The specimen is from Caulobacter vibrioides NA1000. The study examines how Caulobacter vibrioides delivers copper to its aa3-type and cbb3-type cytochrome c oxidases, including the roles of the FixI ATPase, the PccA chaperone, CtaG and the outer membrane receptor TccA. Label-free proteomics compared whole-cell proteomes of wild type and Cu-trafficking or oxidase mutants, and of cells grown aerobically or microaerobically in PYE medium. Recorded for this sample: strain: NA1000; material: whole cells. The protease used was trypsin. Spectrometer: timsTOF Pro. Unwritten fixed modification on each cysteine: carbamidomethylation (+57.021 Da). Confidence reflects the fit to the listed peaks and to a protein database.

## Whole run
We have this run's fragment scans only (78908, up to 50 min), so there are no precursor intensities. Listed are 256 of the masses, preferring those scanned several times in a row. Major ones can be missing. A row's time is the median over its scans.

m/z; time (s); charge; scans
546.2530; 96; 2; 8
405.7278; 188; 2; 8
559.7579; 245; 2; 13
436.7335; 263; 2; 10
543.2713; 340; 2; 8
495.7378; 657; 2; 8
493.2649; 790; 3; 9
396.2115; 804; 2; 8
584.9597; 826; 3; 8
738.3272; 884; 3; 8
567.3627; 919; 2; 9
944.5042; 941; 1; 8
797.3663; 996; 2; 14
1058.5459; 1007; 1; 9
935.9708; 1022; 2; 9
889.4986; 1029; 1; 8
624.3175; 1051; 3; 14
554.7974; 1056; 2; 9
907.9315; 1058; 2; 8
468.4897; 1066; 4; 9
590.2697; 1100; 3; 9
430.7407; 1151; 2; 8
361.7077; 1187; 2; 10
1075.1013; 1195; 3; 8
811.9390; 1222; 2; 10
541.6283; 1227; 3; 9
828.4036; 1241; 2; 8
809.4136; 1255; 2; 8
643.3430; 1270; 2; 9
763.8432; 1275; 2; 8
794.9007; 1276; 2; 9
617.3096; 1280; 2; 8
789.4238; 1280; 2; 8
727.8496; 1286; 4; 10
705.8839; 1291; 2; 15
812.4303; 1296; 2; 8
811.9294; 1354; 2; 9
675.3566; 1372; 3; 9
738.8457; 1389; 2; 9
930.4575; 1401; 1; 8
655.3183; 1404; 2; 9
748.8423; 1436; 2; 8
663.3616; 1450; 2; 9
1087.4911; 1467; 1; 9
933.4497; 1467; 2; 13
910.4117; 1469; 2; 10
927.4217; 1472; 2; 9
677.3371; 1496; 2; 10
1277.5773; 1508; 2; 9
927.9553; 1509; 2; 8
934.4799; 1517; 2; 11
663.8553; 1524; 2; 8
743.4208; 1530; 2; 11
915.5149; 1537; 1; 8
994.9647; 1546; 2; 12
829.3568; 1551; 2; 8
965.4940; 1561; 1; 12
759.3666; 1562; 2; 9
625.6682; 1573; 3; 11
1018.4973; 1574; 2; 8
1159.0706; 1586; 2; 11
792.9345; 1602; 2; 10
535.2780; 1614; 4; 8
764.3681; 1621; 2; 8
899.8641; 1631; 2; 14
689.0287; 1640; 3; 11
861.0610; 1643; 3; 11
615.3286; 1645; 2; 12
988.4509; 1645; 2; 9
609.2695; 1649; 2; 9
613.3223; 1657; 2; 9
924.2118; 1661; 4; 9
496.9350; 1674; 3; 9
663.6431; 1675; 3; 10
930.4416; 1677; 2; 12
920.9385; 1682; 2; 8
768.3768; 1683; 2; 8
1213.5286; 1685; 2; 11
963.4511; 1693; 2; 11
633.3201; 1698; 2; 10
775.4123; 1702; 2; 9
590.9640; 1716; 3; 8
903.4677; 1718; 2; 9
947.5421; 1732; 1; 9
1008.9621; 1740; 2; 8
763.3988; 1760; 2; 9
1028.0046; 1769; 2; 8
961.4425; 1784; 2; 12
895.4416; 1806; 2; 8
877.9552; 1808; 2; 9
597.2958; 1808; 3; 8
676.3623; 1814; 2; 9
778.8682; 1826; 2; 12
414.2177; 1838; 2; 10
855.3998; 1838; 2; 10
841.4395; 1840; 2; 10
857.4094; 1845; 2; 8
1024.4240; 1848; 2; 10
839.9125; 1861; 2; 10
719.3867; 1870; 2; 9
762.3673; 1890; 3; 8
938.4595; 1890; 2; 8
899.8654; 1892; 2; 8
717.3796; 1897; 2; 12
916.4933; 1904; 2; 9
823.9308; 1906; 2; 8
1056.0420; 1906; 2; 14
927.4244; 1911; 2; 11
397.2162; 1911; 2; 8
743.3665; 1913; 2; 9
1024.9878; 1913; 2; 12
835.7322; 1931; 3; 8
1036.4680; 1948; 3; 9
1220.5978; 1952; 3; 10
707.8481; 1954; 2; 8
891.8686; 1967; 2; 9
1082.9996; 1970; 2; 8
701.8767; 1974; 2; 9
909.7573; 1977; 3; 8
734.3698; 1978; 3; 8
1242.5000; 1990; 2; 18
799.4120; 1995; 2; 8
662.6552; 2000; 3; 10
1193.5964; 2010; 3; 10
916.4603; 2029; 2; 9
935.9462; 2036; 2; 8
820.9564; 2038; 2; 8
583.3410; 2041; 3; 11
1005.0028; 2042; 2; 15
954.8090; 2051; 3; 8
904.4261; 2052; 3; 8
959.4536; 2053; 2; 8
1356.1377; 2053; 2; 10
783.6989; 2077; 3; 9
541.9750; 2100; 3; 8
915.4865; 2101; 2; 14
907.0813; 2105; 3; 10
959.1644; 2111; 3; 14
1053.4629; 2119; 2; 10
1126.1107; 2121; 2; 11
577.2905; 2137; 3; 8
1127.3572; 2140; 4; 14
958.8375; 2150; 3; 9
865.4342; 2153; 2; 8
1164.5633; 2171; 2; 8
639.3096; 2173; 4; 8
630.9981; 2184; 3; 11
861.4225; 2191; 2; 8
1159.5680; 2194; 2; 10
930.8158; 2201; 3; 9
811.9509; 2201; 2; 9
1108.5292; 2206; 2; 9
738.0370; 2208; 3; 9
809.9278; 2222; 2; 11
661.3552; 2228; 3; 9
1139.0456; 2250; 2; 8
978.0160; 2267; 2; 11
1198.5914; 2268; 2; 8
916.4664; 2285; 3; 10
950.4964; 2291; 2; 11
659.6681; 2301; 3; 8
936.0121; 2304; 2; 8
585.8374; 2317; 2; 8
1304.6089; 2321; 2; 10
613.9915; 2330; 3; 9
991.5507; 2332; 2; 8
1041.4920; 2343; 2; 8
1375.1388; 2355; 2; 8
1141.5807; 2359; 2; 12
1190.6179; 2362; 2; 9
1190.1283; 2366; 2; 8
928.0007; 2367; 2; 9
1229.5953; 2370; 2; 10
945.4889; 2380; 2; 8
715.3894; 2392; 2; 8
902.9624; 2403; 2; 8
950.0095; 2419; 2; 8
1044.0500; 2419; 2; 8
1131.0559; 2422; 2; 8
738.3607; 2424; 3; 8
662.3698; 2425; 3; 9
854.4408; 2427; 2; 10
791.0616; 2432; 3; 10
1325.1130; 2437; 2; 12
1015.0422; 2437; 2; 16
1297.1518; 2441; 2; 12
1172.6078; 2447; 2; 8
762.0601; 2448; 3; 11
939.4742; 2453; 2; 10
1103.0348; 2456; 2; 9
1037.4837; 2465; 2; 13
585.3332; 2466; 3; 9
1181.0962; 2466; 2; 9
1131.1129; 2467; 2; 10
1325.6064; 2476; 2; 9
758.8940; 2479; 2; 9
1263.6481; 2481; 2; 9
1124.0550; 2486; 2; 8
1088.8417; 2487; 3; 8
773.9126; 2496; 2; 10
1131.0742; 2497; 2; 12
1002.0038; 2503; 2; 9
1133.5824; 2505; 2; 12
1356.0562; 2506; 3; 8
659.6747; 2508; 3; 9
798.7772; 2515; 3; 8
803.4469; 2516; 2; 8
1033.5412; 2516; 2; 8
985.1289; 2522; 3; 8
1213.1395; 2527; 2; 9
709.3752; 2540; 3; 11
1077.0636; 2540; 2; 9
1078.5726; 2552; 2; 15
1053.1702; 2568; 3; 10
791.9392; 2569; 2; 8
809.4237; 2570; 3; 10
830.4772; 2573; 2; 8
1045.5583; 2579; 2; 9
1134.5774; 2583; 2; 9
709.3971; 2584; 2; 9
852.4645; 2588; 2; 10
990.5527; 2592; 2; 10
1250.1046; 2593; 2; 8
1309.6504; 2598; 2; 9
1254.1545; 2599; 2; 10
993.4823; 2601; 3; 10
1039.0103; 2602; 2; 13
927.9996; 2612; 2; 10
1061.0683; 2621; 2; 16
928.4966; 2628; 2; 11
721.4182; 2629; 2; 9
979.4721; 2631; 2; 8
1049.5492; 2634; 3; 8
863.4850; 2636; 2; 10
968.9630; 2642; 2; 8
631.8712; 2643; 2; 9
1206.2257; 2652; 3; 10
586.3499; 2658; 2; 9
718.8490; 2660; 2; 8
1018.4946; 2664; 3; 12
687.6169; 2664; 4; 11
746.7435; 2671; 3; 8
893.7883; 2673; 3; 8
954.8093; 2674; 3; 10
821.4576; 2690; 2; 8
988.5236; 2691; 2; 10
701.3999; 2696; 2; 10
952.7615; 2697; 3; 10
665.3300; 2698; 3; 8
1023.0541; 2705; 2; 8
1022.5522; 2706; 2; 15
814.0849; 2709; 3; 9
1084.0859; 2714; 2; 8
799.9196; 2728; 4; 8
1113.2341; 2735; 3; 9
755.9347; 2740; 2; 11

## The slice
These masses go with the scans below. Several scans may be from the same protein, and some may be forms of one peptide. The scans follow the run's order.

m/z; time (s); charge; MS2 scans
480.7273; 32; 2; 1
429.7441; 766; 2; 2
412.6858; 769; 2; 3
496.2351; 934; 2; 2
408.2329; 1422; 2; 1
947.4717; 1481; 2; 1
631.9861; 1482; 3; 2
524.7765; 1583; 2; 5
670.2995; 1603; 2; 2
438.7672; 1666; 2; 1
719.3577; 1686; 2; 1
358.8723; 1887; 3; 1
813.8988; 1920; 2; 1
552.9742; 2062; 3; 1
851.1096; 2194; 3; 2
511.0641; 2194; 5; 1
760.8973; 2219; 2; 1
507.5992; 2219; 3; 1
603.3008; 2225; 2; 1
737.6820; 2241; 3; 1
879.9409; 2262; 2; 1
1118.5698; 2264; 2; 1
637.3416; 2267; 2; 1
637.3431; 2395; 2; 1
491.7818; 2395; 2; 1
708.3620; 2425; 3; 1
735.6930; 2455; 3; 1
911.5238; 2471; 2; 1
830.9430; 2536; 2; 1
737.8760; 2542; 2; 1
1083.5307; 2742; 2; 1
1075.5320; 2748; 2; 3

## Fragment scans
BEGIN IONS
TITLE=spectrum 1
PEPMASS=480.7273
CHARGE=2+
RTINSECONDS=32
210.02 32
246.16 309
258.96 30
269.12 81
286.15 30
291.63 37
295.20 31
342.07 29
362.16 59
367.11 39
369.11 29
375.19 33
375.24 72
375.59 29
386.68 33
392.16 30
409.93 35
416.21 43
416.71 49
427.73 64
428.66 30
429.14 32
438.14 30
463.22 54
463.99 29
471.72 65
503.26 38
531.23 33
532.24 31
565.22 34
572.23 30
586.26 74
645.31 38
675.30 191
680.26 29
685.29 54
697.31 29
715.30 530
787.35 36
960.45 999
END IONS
Call: ERAENDAR
P(correct): 90%
Protein: Small-conductance mechanosensitive channel (mcsS, A0A0H3CDV2)
Annotation: 246.16 y2 | 675.30 y6 | 416.21 y7++ | 286.15 b2 | 715.30 b6 | 586.26 y5-H2O | 269.12 b2-NH3 | 291.63 b5-H2O++ | 471.72 prec-H2O++ | 960.45 prec

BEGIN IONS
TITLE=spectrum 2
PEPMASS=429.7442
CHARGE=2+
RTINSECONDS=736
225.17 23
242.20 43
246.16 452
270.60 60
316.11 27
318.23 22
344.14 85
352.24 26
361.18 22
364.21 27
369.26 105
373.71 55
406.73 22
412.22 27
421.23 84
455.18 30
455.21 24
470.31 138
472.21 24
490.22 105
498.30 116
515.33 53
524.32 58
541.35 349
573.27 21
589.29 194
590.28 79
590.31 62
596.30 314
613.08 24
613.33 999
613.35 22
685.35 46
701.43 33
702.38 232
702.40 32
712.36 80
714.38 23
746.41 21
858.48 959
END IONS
Call: RIVEDAR
P(correct): 99%
Protein: Cytidylate kinase (cmk, B8H6A7)
Annotation: 246.16 y2 | 361.18 y3 | 490.22 y4 | 589.29 y5 | 702.38 y6 | 369.26 b3 | 498.30 b4 | 613.33 b5 | 472.21 y4-H2O | 685.35 y6-NH3 | 352.24 b3-NH3 | 596.30 b5-NH3 | 242.20 a2 | 470.31 a4 | 421.23 prec-NH3++ | 858.48 prec | 316.11 internal EDA | 344.14 internal VED

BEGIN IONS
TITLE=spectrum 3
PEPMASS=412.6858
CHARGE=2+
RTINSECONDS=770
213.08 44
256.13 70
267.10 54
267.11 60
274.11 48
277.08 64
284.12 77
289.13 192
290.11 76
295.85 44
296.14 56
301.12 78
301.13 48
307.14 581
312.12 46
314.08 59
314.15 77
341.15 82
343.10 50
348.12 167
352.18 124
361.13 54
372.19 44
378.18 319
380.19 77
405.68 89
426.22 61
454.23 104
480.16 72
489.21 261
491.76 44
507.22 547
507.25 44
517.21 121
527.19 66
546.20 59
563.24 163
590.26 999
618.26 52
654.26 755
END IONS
Call: GLM(ox)EACK
P(correct): 99%
Protein: Malate dehydrogenase (mdh, B8GVT2)
Annotation: 307.14 y2 | 378.18 y3 | 507.22 y4 | 654.26 y5 | 289.13 y2-H2O | 290.11 y2-NH3 | 489.21 y4-H2O | 590.26 y5-CH4SO | 454.23 b5-CH4SO | 277.08 internal M(ox)E | 348.12 internal M(ox)EA

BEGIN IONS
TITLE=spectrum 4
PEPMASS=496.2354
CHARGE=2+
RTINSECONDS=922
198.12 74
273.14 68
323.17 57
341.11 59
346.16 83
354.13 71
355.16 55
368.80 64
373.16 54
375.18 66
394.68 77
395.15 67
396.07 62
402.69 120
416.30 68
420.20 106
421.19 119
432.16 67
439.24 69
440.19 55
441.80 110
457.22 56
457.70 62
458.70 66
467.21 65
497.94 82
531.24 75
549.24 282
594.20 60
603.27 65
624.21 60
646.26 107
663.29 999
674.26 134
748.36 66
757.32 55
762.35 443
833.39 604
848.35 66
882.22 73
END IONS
Call: SAAVNENMR
P(correct): 99%
Protein: TonB-dependent receptor (CCNA_01189, A0A0H3C7B9)
Annotation: 420.20 y3 | 549.24 y4 | 663.29 y5 | 762.35 y6 | 833.39 y7 | 531.24 y4-H2O | 646.26 y5-NH3 | 373.16 y6-NH3++

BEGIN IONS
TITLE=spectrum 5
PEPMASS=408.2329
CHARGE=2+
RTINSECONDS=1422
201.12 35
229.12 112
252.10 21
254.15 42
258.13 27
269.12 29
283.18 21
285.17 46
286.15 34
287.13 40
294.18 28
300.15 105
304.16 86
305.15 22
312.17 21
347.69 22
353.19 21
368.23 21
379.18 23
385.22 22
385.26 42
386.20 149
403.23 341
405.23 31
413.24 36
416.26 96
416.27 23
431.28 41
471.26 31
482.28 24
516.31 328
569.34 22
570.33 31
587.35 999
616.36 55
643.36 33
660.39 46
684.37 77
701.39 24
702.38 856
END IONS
Call: LDAIVER
P(correct): 99%
Protein: Malate dehydrogenase (mdh, B8GVT2)
Annotation: 304.16 y2 | 403.23 y3 | 516.31 y4 | 587.35 y5 | 294.18 y5++ | 702.38 y6 | 229.12 b2 | 300.15 b3 | 413.24 b4 | 286.15 y2-H2O | 287.13 y2-NH3 | 385.22 y3-H2O | 386.20 y3-NH3 | 569.34 y5-H2O | 570.33 y5-NH3 | 684.37 y6-H2O | 201.12 a2

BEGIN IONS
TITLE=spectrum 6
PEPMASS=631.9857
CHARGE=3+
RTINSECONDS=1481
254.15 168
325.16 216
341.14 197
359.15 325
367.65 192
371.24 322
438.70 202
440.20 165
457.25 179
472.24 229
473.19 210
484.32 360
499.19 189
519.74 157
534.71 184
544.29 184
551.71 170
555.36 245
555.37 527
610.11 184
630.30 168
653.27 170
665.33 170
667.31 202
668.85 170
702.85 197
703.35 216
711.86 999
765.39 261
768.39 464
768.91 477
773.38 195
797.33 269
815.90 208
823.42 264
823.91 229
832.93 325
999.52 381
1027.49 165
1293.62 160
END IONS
Call: TEQISAGHADNGSAAIPVR
P(correct): 90%
Protein: TonB-dependent receptor (CCNA_01189, A0A0H3C7B9)
Annotation: 371.24 y3 | 484.32 y4 | 555.36 y5 | 999.52 y10 | 711.86 y15++ | 768.39 y16++ | 359.15 b3 | 472.24 b4 | 630.30 b6 | 702.85 y15-H2O++ | 703.35 y15-NH3++ | 823.42 y17-H2O++ | 823.91 y17-NH3++ | 341.14 b3-H2O

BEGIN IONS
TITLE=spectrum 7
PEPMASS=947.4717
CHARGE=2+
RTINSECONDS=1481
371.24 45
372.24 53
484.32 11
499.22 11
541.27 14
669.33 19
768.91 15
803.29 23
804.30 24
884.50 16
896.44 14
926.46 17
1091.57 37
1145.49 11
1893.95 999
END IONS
Call: TEQISAGHADNGSAAIPVR
P(correct): 60%
Protein: TonB-dependent receptor (CCNA_01189, A0A0H3C7B9), if the peptide is right
Annotation: 371.24 y3 | 484.32 y4 | 884.50 y9 | 541.27 b5-H2O | 669.33 b7-H2O | 1893.95 prec

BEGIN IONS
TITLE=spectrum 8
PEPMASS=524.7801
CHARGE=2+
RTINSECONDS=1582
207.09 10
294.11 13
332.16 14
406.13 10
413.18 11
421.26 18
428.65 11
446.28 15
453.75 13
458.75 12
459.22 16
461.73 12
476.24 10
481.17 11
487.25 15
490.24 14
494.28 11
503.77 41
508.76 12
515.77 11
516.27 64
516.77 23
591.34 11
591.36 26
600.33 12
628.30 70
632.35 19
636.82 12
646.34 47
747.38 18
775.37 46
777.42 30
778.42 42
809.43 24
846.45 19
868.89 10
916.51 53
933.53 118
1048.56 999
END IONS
Call: DRGEGLFVR
P(correct): 99%
Protein: TonB-dependent receptor (CCNA_01189, A0A0H3C7B9)
Annotation: 421.26 y3 | 591.36 y5 | 777.42 y7 | 933.53 y8 | 628.30 b6 | 775.37 b7 | 916.51 y8-NH3 | 458.75 y8-NH3++ | 747.38 a7 | 515.77 prec-H2O++ | 516.27 prec-NH3++ | 1048.56 prec

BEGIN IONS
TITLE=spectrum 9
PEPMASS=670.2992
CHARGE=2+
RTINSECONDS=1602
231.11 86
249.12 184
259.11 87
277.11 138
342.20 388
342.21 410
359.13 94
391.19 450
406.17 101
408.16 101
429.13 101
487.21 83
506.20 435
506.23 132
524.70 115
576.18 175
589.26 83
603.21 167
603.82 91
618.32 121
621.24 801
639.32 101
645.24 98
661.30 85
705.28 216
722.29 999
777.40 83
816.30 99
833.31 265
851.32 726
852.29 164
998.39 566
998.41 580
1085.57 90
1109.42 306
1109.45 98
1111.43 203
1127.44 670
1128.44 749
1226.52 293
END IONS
Call: IVEFETN(deam)DDEK
P(correct): 98%
Protein: Malate dehydrogenase (mdh, B8GVT2)
Annotation: 391.19 y3 | 506.20 y4 | 621.24 y5 | 722.29 y6 | 851.32 y7 | 998.39 y8 | 1127.44 y9 | 1226.52 y10 | 342.21 b3 | 618.32 b5 | 603.21 y5-H2O | 833.31 y7-H2O | 1109.42 y9-H2O | 661.30 prec-H2O++ | 1128.44 y9 isotope

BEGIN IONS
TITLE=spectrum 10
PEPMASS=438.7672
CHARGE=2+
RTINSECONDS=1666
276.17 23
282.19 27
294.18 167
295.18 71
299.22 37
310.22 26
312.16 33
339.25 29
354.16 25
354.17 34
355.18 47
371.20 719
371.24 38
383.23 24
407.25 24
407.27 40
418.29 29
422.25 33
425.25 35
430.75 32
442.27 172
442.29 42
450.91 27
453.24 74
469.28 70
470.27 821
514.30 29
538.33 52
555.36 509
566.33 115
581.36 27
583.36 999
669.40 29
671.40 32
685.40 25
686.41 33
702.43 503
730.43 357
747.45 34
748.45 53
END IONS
Call: RVDVLFK
P(correct): 95%
Protein: Small-conductance mechanosensitive channel (mcsS, A0A0H3CDV2)
Annotation: 294.18 y2 | 407.27 y3 | 371.20 b3 | 470.27 b4 | 583.36 b5 | 730.43 b6 | 354.17 b3-NH3 | 453.24 b4-NH3 | 566.33 b5-NH3 | 555.36 a5 | 702.43 a6

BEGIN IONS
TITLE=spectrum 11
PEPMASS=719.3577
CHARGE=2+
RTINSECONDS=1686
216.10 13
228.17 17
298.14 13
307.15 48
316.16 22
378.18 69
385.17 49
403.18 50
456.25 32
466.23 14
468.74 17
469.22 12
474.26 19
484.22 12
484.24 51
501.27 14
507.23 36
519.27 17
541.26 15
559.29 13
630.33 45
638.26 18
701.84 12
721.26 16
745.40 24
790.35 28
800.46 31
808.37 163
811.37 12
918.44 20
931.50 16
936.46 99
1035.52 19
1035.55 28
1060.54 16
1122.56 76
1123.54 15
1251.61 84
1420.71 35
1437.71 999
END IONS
Relative to scan 3, this peptide measures about 613.34 Da heavier. Recurring here: scan 3's y2, y3 and y4.
Call: SVESVKGLMEACK
P(correct): 99%
Protein: Malate dehydrogenase (mdh, B8GVT2)
Annotation: 307.15 y2 | 378.18 y3 | 507.23 y4 | 638.26 y5 | 808.37 y7 | 936.46 y8 | 468.74 y8++ | 1035.52 y9 | 1122.56 y10 | 1251.61 y11 | 316.16 b3 | 403.18 b4 | 630.33 b6 | 800.46 b8 | 931.50 b9 | 1060.54 b10 | 790.35 y7-H2O | 918.44 y8-H2O | 298.14 b3-H2O | 385.17 b4-H2O | 484.24 b5-H2O | 1437.71 prec

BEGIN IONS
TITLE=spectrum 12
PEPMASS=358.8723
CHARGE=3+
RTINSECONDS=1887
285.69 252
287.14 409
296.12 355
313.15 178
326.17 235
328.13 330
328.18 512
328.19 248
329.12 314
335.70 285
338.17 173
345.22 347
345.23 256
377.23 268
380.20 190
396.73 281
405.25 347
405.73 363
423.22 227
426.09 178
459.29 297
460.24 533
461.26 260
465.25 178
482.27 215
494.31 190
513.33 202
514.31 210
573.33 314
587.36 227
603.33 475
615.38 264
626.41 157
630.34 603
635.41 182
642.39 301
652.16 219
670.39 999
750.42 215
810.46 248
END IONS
Call: TFRPLDLGR
P(correct): 80%
Protein: TonB-dependent receptor (CCNA_01189, A0A0H3C7B9), if the peptide is right
Annotation: 345.22 y3 | 573.33 y5 | 670.39 y6 | 335.70 y6++ | 377.23 a3

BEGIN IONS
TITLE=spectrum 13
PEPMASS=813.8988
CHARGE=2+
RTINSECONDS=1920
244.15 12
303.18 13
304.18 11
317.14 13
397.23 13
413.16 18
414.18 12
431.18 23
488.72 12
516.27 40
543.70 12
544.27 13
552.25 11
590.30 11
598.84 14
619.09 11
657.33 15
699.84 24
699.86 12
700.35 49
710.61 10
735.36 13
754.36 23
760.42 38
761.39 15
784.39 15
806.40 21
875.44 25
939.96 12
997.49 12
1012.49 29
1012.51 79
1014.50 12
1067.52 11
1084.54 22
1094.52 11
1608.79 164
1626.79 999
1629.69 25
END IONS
Call: EVSDLAHDNLMVAGR
P(correct): 90%
Protein: TonB-dependent receptor (CCNA_01189, A0A0H3C7B9)
Annotation: 303.18 y3 | 760.42 y7 | 875.44 y8 | 1012.49 y9 | 699.84 y13++ | 431.18 b4 | 544.27 b5 | 1094.52 b10 | 516.27 y5-NH3 | 590.30 y11-NH3++ | 413.16 b4-H2O | 1626.79 prec

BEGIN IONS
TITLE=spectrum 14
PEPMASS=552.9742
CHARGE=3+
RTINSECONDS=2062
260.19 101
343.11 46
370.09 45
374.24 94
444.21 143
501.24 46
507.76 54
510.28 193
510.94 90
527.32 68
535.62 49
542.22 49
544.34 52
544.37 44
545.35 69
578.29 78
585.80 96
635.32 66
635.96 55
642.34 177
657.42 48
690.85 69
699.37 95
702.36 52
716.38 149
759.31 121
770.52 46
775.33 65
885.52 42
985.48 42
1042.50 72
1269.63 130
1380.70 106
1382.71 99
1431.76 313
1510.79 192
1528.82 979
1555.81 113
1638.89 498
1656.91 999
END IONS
Call: KPGMSRDDLLGINLK
P(correct): 99%
Protein: Malate dehydrogenase (mdh, B8GVT2)
Annotation: 260.19 y2 | 374.24 y3 | 544.34 y5 | 657.42 y6 | 770.52 y7 | 885.52 y8 | 1431.76 y13 | 716.38 y13++ | 1528.82 y14 | 510.28 y14+++ | 501.24 b5 | 444.21 b8++ | 585.80 b11++ | 642.34 b12++ | 699.37 b13++ | 1510.79 b14 | 527.32 y5-NH3 | 1380.70 b13-NH3 | 690.85 b13-NH3++ | 1656.91 prec

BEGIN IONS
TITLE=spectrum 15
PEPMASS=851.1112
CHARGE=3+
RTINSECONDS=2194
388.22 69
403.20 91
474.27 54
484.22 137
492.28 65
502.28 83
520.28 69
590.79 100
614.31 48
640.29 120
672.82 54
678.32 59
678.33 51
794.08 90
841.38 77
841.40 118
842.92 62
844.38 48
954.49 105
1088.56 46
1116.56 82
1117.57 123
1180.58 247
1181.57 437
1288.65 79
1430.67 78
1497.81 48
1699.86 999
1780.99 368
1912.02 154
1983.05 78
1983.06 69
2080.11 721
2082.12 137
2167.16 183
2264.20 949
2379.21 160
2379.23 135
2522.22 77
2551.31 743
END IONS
Call: ATDPSPAMPGEGEHHNLLALIKPR
P(correct): 90%
Protein: Small-conductance mechanosensitive channel (mcsS, A0A0H3CDV2)
Annotation: 1780.99 y16 | 1912.02 y17 | 1983.06 y18 | 2080.11 y19 | 2167.16 y20 | 2264.20 y21 | 2379.23 y22 | 640.29 b7 | 2551.31 prec | 484.22 internal PSPAM
Another precursor seems to contribute: LGVSYPEIYEM(ox)QVR, 2+, precursor 850.42. Ions: 520.28 b5 | 678.32 y5 | 1180.58 y9 | 1430.67 y11

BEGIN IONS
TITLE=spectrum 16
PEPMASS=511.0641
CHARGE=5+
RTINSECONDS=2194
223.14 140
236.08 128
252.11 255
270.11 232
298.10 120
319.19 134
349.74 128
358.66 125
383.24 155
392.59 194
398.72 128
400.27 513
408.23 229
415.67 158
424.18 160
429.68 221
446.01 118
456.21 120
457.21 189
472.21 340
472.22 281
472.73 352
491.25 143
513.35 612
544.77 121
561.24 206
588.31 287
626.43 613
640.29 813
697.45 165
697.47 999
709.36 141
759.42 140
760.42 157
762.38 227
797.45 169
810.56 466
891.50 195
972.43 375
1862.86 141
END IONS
Call: ATDPSPAMPGEGEHHNLLALIKPR
P(correct): 90%
Protein: Small-conductance mechanosensitive channel (mcsS, A0A0H3CDV2)
Annotation: 400.27 y3 | 513.35 y4 | 626.43 y5 | 697.47 y6 | 810.56 y7 | 472.21 b5 | 640.29 b7 | 383.24 y3-NH3 | 270.11 b3-H2O | 252.11 internal HN

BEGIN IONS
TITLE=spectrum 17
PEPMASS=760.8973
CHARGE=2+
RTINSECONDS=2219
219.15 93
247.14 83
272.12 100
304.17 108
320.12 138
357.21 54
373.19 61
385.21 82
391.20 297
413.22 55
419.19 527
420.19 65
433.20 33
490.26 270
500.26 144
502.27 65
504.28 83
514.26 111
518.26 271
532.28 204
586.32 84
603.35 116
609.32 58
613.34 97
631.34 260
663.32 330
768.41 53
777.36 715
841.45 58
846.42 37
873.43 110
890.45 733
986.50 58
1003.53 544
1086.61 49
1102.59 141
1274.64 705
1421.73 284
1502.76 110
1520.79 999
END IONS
Call: VFGDVILNYSTHR
P(correct): 99%
Protein: Small-conductance mechanosensitive channel (mcsS, A0A0H3CDV2)
Annotation: 413.22 y3 | 500.26 y4 | 663.32 y5 | 777.36 y6 | 890.45 y7 | 1003.53 y8 | 502.27 y8++ | 1102.59 y9 | 609.32 y10++ | 1274.64 y11 | 1421.73 y12 | 247.14 b2 | 304.17 b3 | 419.19 b4 | 518.26 b5 | 631.34 b6 | 873.43 y7-NH3 | 986.50 y8-NH3 | 613.34 b6-H2O | 841.45 b8-NH3 | 219.15 a2 | 391.20 a4 | 490.26 a5 | 603.35 a6 | 1520.79 prec | 272.12 internal GDV | 320.12 internal FGD | 504.28 internal ILNY

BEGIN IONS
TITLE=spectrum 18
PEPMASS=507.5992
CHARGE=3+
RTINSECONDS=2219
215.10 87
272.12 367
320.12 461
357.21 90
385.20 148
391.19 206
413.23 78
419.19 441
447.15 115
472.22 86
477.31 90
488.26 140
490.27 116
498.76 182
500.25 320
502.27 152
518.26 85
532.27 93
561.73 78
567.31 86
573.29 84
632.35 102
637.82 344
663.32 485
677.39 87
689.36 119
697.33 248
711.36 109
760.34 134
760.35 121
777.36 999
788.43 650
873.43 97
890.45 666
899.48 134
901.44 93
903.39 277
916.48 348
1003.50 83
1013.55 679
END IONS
Same neutral mass as scan 17, at another charge and at about the same time. Recurring here: scan 17's b4, b5, y3, y4, y5, y6, y7 and y8++.
Call: VFGDVILNYSTHR
P(correct): 99%
Protein: Small-conductance mechanosensitive channel (mcsS, A0A0H3CDV2)
Annotation: 413.23 y3 | 500.25 y4 | 663.32 y5 | 777.36 y6 | 890.45 y7 | 502.27 y8++ | 637.82 y11++ | 711.36 y12++ | 419.19 b4 | 518.26 b5 | 760.34 y6-NH3 | 873.43 y7-NH3 | 215.10 internal DV | 272.12 internal GDV | 320.12 internal FGD

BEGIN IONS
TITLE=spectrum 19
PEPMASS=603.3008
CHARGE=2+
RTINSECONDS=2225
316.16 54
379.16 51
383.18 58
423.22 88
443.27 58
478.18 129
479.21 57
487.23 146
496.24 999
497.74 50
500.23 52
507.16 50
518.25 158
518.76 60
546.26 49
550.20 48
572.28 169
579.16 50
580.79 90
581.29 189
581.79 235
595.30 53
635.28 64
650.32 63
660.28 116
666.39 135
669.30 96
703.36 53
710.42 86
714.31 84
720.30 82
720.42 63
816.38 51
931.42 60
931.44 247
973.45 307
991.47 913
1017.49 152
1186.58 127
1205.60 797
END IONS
Call: unidentified

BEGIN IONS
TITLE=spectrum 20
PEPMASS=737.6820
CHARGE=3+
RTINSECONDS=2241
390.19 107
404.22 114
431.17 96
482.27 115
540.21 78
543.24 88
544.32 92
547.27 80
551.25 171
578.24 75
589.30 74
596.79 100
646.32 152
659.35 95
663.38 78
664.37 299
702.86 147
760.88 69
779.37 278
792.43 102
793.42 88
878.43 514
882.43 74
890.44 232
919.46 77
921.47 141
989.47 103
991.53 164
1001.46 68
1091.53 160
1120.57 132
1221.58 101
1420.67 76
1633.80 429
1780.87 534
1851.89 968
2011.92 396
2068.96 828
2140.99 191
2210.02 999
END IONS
Call: AAGCAFNDIVDRDFDAQVAR
P(correct): 99%
Protein: 4-hydroxybenzoate octaprenyltransferase (ubiA, A0A0H3CBU3)
Annotation: 544.32 y5 | 659.35 y6 | 596.79 y10++ | 646.32 y11++ | 702.86 y12++ | 1633.80 y14 | 1780.87 y15 | 1851.89 y16 | 2011.92 y17 | 2068.96 y18 | 431.17 b5 | 578.24 b6 | 882.43 y15-NH3++ | 1001.46 b10-H2O
Another precursor seems to contribute: LGEHNIDVLEGNEQFINAAK, 3+, precursor 737.71. Ions: 779.37 b7 | 878.43 b8 | 1120.57 b10 | 1420.67 b13

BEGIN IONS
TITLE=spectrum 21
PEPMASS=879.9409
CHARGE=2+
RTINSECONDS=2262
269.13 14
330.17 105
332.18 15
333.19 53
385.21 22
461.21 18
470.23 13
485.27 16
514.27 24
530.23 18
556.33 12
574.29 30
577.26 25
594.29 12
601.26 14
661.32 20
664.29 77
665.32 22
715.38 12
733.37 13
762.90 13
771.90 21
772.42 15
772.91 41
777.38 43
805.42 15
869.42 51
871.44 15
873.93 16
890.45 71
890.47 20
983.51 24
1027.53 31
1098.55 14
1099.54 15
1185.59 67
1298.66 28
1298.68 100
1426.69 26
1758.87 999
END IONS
Call: TDLMLSAHLLSEDSAR
P(correct): 99%
Protein: Small-conductance mechanosensitive channel (mcsS, A0A0H3CDV2)
Annotation: 333.19 y3 | 577.26 y5 | 664.29 y6 | 777.38 y7 | 890.45 y8 | 1027.53 y9 | 514.27 y9++ | 1098.55 y10 | 1185.59 y11 | 1298.66 y12 | 771.90 y14++ | 330.17 b3 | 461.21 b4 | 574.29 b5 | 661.32 b6 | 869.42 b8 | 1426.69 b13 | 762.90 y14-H2O++ | 871.44 prec-NH3++ | 1758.87 prec

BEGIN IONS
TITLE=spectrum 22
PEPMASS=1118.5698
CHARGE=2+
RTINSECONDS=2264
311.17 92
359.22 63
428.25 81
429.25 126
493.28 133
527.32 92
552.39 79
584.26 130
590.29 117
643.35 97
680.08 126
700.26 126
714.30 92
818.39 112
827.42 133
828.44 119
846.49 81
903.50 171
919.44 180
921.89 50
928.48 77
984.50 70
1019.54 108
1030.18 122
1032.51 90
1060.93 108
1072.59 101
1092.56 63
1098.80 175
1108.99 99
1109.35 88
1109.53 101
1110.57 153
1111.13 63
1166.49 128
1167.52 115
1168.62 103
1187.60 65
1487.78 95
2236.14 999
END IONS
Call: TNIVVDGQTYLLTSPTNGGSAK
P(correct): 90%
Protein: TonB-dependent receptor (CCNA_01189, A0A0H3C7B9)
Annotation: 818.39 y9 | 919.44 y10 | 1032.51 y11 | 428.25 b4 | 527.32 b5 | 827.42 b8 | 928.48 b9 | 311.17 b3-H2O | 1187.60 b11-NH3 | 1487.78 b14-H2O | 2236.14 prec

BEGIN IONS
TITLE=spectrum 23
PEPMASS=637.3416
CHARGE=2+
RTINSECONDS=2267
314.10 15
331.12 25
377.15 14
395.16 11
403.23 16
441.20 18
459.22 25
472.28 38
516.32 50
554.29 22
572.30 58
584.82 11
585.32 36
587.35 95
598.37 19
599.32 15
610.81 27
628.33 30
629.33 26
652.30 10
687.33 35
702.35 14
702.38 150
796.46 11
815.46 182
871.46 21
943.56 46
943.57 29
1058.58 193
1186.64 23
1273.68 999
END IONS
Compared with scan 5, this peptide measures about 458.22 Da heavier. Recurring here: that scan's y3, y4, y5 and y6. Shifted by that mass: that scan's b2 to 687.33 (b6 here), b4 to 871.46 (b8 here).
Call: SQDKLDAIVER
P(correct): 99%
Protein: Malate dehydrogenase (mdh, B8GVT2)
Annotation: 403.23 y3 | 516.32 y4 | 587.35 y5 | 702.38 y6 | 815.46 y7 | 943.56 y8 | 472.28 y8++ | 1058.58 y9 | 1186.64 y10 | 331.12 b3 | 459.22 b4 | 572.30 b5 | 687.33 b6 | 871.46 b8 | 584.82 y10-H2O++ | 585.32 y10-NH3++ | 314.10 b3-NH3 | 554.29 b5-H2O | 628.33 prec-H2O++ | 1273.68 prec

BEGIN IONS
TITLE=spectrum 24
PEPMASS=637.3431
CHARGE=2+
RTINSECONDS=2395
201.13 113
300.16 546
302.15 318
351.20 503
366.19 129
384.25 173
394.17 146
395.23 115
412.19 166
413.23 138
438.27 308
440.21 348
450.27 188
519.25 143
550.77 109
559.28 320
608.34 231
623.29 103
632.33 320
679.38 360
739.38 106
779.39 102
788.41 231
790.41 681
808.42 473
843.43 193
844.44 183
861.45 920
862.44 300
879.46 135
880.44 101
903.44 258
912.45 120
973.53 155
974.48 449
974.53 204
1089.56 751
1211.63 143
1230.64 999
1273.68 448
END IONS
Call: unknown

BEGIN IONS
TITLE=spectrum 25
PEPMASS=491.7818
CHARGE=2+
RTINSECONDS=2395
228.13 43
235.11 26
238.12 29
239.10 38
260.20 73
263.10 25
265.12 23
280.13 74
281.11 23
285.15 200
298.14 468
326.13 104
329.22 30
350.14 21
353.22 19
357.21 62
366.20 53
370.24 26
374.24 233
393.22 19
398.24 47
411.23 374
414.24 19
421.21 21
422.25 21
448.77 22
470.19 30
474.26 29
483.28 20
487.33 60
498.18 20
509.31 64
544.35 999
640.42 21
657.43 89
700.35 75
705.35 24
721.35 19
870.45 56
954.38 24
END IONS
Call: D(-h2o)DLLGINLK
P(correct): 45%
Lower-ranked matches: DD(-h2o)LLGINLK (45%)
Protein: Malate dehydrogenase (mdh, B8GVT2)
Annotation for the leading candidate: 260.20 y2 | 374.24 y3 | 544.35 y5 | 657.43 y6 | 329.22 y6++ | 326.13 b3 | 357.21 y3-NH3 | 421.21 b4-H2O | 705.35 b7-H2O | 298.14 a3 | 483.28 prec-NH3++ | 285.15 internal GIN | 398.24 internal LGIN

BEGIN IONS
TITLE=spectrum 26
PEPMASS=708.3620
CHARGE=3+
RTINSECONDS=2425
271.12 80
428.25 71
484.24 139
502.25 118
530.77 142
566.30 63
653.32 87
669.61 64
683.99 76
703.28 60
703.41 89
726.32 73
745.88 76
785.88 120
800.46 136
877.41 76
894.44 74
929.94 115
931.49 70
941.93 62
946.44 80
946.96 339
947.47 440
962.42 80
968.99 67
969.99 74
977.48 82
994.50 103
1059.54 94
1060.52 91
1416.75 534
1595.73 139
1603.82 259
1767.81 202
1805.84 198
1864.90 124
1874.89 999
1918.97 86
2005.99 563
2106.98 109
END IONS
Against scan 11, this peptide measures about 685.36 Da heavier. The peaks in common include that scan's b8, b9 and b10.
Call: SVESVKGLMEACKAIDSSLV
P(correct): 90%
Protein: Malate dehydrogenase (mdh, B8GVT2)
Annotation: 968.99 y18++ | 502.25 b5 | 800.46 b8 | 931.49 b9 | 1060.52 b10 | 530.77 b10++ | 745.88 b14++ | 1603.82 b15 | 946.96 b18++ | 2005.99 b19 | 653.32 y12-H2O++ | 1918.97 y18-H2O | 484.24 b5-H2O | 894.44 b17-H2O++ | 1874.89 b18-H2O | 994.50 b19-H2O++ | 428.25 internal KAID | 947.47 b18++ isotope

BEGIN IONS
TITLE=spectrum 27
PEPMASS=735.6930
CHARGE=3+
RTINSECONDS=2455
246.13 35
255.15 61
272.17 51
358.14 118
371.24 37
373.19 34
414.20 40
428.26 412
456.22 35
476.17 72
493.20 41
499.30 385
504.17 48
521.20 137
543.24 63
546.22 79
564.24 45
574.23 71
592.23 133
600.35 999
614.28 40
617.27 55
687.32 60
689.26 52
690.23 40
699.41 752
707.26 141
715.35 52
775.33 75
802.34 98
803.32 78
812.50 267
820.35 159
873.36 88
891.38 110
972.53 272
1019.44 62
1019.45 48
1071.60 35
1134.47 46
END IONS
Call: GANDYADIAGADVCIVTAGVPR
P(correct): 99%
Protein: Malate dehydrogenase (mdh, B8GVT2)
Annotation: 272.17 y2 | 371.24 y3 | 428.26 y4 | 499.30 y5 | 600.35 y6 | 699.41 y7 | 812.50 y8 | 972.53 y9 | 1071.60 y10 | 358.14 b4 | 521.20 b5 | 592.23 b6 | 707.26 b7 | 820.35 b8 | 891.38 b9 | 1019.45 b11 | 1134.47 b12 | 255.15 y2-NH3 | 504.17 b5-NH3 | 574.23 b6-H2O | 802.34 b8-H2O | 803.32 b8-NH3 | 493.20 a5 | 564.24 a6 | 373.19 internal VCI

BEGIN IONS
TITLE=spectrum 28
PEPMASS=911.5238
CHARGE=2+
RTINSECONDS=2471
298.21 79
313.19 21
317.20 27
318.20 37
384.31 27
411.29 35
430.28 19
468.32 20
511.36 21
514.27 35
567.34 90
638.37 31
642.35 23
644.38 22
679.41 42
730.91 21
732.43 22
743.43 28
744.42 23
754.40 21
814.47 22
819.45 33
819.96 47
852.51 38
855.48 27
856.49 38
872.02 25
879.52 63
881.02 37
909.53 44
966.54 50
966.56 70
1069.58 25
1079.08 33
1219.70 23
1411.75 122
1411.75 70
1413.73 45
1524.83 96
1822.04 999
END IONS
Call: IALIGAGM(ox)IGGTLAHIAAR
P(correct): 99%
Protein: Malate dehydrogenase (mdh, B8GVT2)
Annotation: 317.20 y3 | 430.28 y4 | 567.34 y5 | 638.37 y6 | 852.51 y8 | 909.53 y9 | 966.56 y10 | 642.35 y13++ | 1411.75 y15 | 1524.83 y16 | 819.45 y17++ | 298.21 b3 | 411.29 b4 | 468.32 b5 | 856.49 b9 | 754.40 y16-NH3++ | 679.41 b8-CH4SO | 744.42 b16-H2O++ | 879.52 prec-CH4SO++ | 1822.04 prec | 819.96 y17++ isotope

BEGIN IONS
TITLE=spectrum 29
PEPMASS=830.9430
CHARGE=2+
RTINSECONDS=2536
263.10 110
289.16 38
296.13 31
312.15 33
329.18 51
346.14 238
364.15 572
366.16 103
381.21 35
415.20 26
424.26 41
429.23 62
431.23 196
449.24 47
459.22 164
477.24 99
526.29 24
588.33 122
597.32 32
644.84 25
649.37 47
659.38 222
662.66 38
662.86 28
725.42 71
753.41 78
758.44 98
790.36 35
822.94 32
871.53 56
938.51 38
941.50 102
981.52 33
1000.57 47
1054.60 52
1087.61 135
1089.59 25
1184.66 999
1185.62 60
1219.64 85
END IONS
Call: FDTLPSELVAGVEVGK
P(correct): 99%
Protein: TonB-dependent receptor (CCNA_01189, A0A0H3C7B9)
Annotation: 588.33 y6 | 659.38 y7 | 758.44 y8 | 871.53 y9 | 1000.57 y10 | 1087.61 y11 | 1184.66 y12 | 649.37 y13++ | 263.10 b2 | 364.15 b3 | 477.24 b4 | 790.36 b7 | 346.14 b3-H2O | 459.22 b4-H2O | 449.24 a4 | 526.29 internal PSELV

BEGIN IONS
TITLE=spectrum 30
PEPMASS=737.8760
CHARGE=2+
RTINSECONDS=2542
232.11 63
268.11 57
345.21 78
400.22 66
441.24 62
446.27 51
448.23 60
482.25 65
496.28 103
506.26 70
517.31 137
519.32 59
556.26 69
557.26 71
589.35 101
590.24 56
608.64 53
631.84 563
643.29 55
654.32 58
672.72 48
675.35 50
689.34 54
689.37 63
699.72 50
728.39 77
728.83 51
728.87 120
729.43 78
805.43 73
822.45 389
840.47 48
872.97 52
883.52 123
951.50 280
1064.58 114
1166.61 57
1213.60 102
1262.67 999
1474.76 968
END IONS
Call: PDPTLESFAASLAR
P(correct): 99%
Protein: Small-conductance mechanosensitive channel (mcsS, A0A0H3CDV2)
Annotation: 446.27 y4 | 517.31 y5 | 822.45 y8 | 951.50 y9 | 1064.58 y10 | 1262.67 y12 | 631.84 y12++ | 689.34 y13++ | 805.43 y8-NH3 | 506.26 b5-H2O | 728.87 prec-H2O++ | 1474.76 prec

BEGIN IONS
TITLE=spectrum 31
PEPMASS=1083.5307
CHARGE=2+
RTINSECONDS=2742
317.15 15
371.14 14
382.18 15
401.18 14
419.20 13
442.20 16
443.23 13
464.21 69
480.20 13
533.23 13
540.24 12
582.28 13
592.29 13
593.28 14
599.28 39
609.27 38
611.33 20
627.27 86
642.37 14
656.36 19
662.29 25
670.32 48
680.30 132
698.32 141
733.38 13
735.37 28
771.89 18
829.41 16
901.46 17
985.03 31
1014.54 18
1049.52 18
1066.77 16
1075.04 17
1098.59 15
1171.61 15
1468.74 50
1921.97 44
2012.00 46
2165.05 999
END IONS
Call: TGSAFYAPAESAIAM(ox)ATSYLK
P(correct): 90%
Protein: Malate dehydrogenase (mdh, B8GVT2)
Annotation: 611.33 y5 | 829.41 y7 | 1171.61 y11 | 1468.74 y14 | 317.15 b4 | 464.21 b5 | 627.27 b6 | 698.32 b7 | 609.27 b6-H2O | 680.30 b7-H2O | 599.28 a6 | 670.32 a7 | 382.18 internal AFY

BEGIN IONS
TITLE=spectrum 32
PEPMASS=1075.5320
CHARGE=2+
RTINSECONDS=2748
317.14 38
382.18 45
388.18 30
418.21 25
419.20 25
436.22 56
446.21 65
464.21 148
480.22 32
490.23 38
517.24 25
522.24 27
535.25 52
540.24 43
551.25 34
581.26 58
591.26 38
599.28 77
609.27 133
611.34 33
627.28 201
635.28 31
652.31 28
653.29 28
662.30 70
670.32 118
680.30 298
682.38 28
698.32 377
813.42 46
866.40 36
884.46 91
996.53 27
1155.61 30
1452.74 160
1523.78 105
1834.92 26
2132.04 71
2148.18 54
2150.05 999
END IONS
Relative to scan 31, the neutral mass is about 16.00 Da lighter. Shared peaks include scan 31's b4, b5, b6, b7 and y5. Shifted by that mass: that scan's y7 to 813.42, y11 to 1155.61, y14 to 1452.74.
Call: TGSAFYAPAESAIAMATSYLK
P(correct): 99%
Protein: Malate dehydrogenase (mdh, B8GVT2)
Annotation: 611.34 y5 | 682.38 y6 | 813.42 y7 | 884.46 y8 | 1155.61 y11 | 1452.74 y14 | 1523.78 y15 | 317.14 b4 | 464.21 b5 | 627.28 b6 | 698.32 b7 | 866.40 b9 | 446.21 b5-H2O | 609.27 b6-H2O | 680.30 b7-H2O | 436.22 a5 | 599.28 a6 | 670.32 a7 | 2150.05 prec | 382.18 internal AFY

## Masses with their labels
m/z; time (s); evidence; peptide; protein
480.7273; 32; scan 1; ERAENDAR; mcsS
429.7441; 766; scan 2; RIVEDAR; cmk
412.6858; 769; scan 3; GLM(ox)EACK; mdh
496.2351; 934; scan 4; SAAVNENMR; TonB-dependent receptor (A0A0H3C7B9)
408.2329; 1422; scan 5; LDAIVER; mdh
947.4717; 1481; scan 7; TEQISAGHADNGSAAIPVR (uncertain); TonB-dependent receptor (A0A0H3C7B9), if the peptide is right
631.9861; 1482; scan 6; TEQISAGHADNGSAAIPVR; TonB-dependent receptor (A0A0H3C7B9)
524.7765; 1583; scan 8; DRGEGLFVR; TonB-dependent receptor (A0A0H3C7B9)
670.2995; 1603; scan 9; IVEFETN(deam)DDEK; mdh
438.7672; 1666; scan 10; RVDVLFK; mcsS
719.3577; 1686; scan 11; SVESVKGLMEACK; mdh
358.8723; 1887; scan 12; TFRPLDLGR (uncertain); TonB-dependent receptor (A0A0H3C7B9), if the peptide is right
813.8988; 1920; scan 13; EVSDLAHDNLMVAGR; TonB-dependent receptor (A0A0H3C7B9)
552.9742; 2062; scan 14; KPGMSRDDLLGINLK; mdh
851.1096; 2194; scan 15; ATDPSPAMPGEGEHHNLLALIKPR; mcsS
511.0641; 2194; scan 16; ATDPSPAMPGEGEHHNLLALIKPR; mcsS
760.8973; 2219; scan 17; VFGDVILNYSTHR; mcsS
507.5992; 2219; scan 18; VFGDVILNYSTHR; mcsS
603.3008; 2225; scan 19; unknown; -
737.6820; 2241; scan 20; AAGCAFNDIVDRDFDAQVAR; ubiA
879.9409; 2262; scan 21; TDLMLSAHLLSEDSAR; mcsS
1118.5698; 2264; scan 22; TNIVVDGQTYLLTSPTNGGSAK; TonB-dependent receptor (A0A0H3C7B9)
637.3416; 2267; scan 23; SQDKLDAIVER; mdh
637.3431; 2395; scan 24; unknown; -
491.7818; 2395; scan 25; D(-h2o)DLLGINLK (site uncertain); mdh
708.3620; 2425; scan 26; SVESVKGLMEACKAIDSSLV; mdh
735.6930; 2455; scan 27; GANDYADIAGADVCIVTAGVPR; mdh
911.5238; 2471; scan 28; IALIGAGM(ox)IGGTLAHIAAR; mdh
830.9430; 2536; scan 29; FDTLPSELVAGVEVGK; TonB-dependent receptor (A0A0H3C7B9)
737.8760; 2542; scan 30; PDPTLESFAASLAR; mcsS
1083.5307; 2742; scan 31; TGSAFYAPAESAIAM(ox)ATSYLK; mdh
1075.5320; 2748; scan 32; TGSAFYAPAESAIAMATSYLK; mdh

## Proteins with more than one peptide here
- Scans 1, 10, 15, 16, 17, 18, 21 and 30: 6 peptides of Small-conductance mechanosensitive channel (mcsS, A0A0H3CDV2). These scans cover residues 74-87, 183-195, 198-204, 220-227, 264-279 and 290-313 of its 328 residues.
- Scans 3, 5, 9, 11, 14, 23, 25, 26, 27, 28, 31 and 32: 11 peptides of Malate dehydrogenase (mdh, B8GVT2). These scans cover residues 6-24, 62-98, 204-214, 228-248, 285-295 and 301-320 of its 320 residues.
- Scans 4, 6, 8, 13, 22 and 29: 6 peptides of TonB-dependent receptor (CCNA_01189, A0A0H3C7B9). These scans cover residues 193-201, 218-226, 237-252, 443-457, 676-694 and 796-817 of its 966 residues. Scans 7 and 12 may belong here too.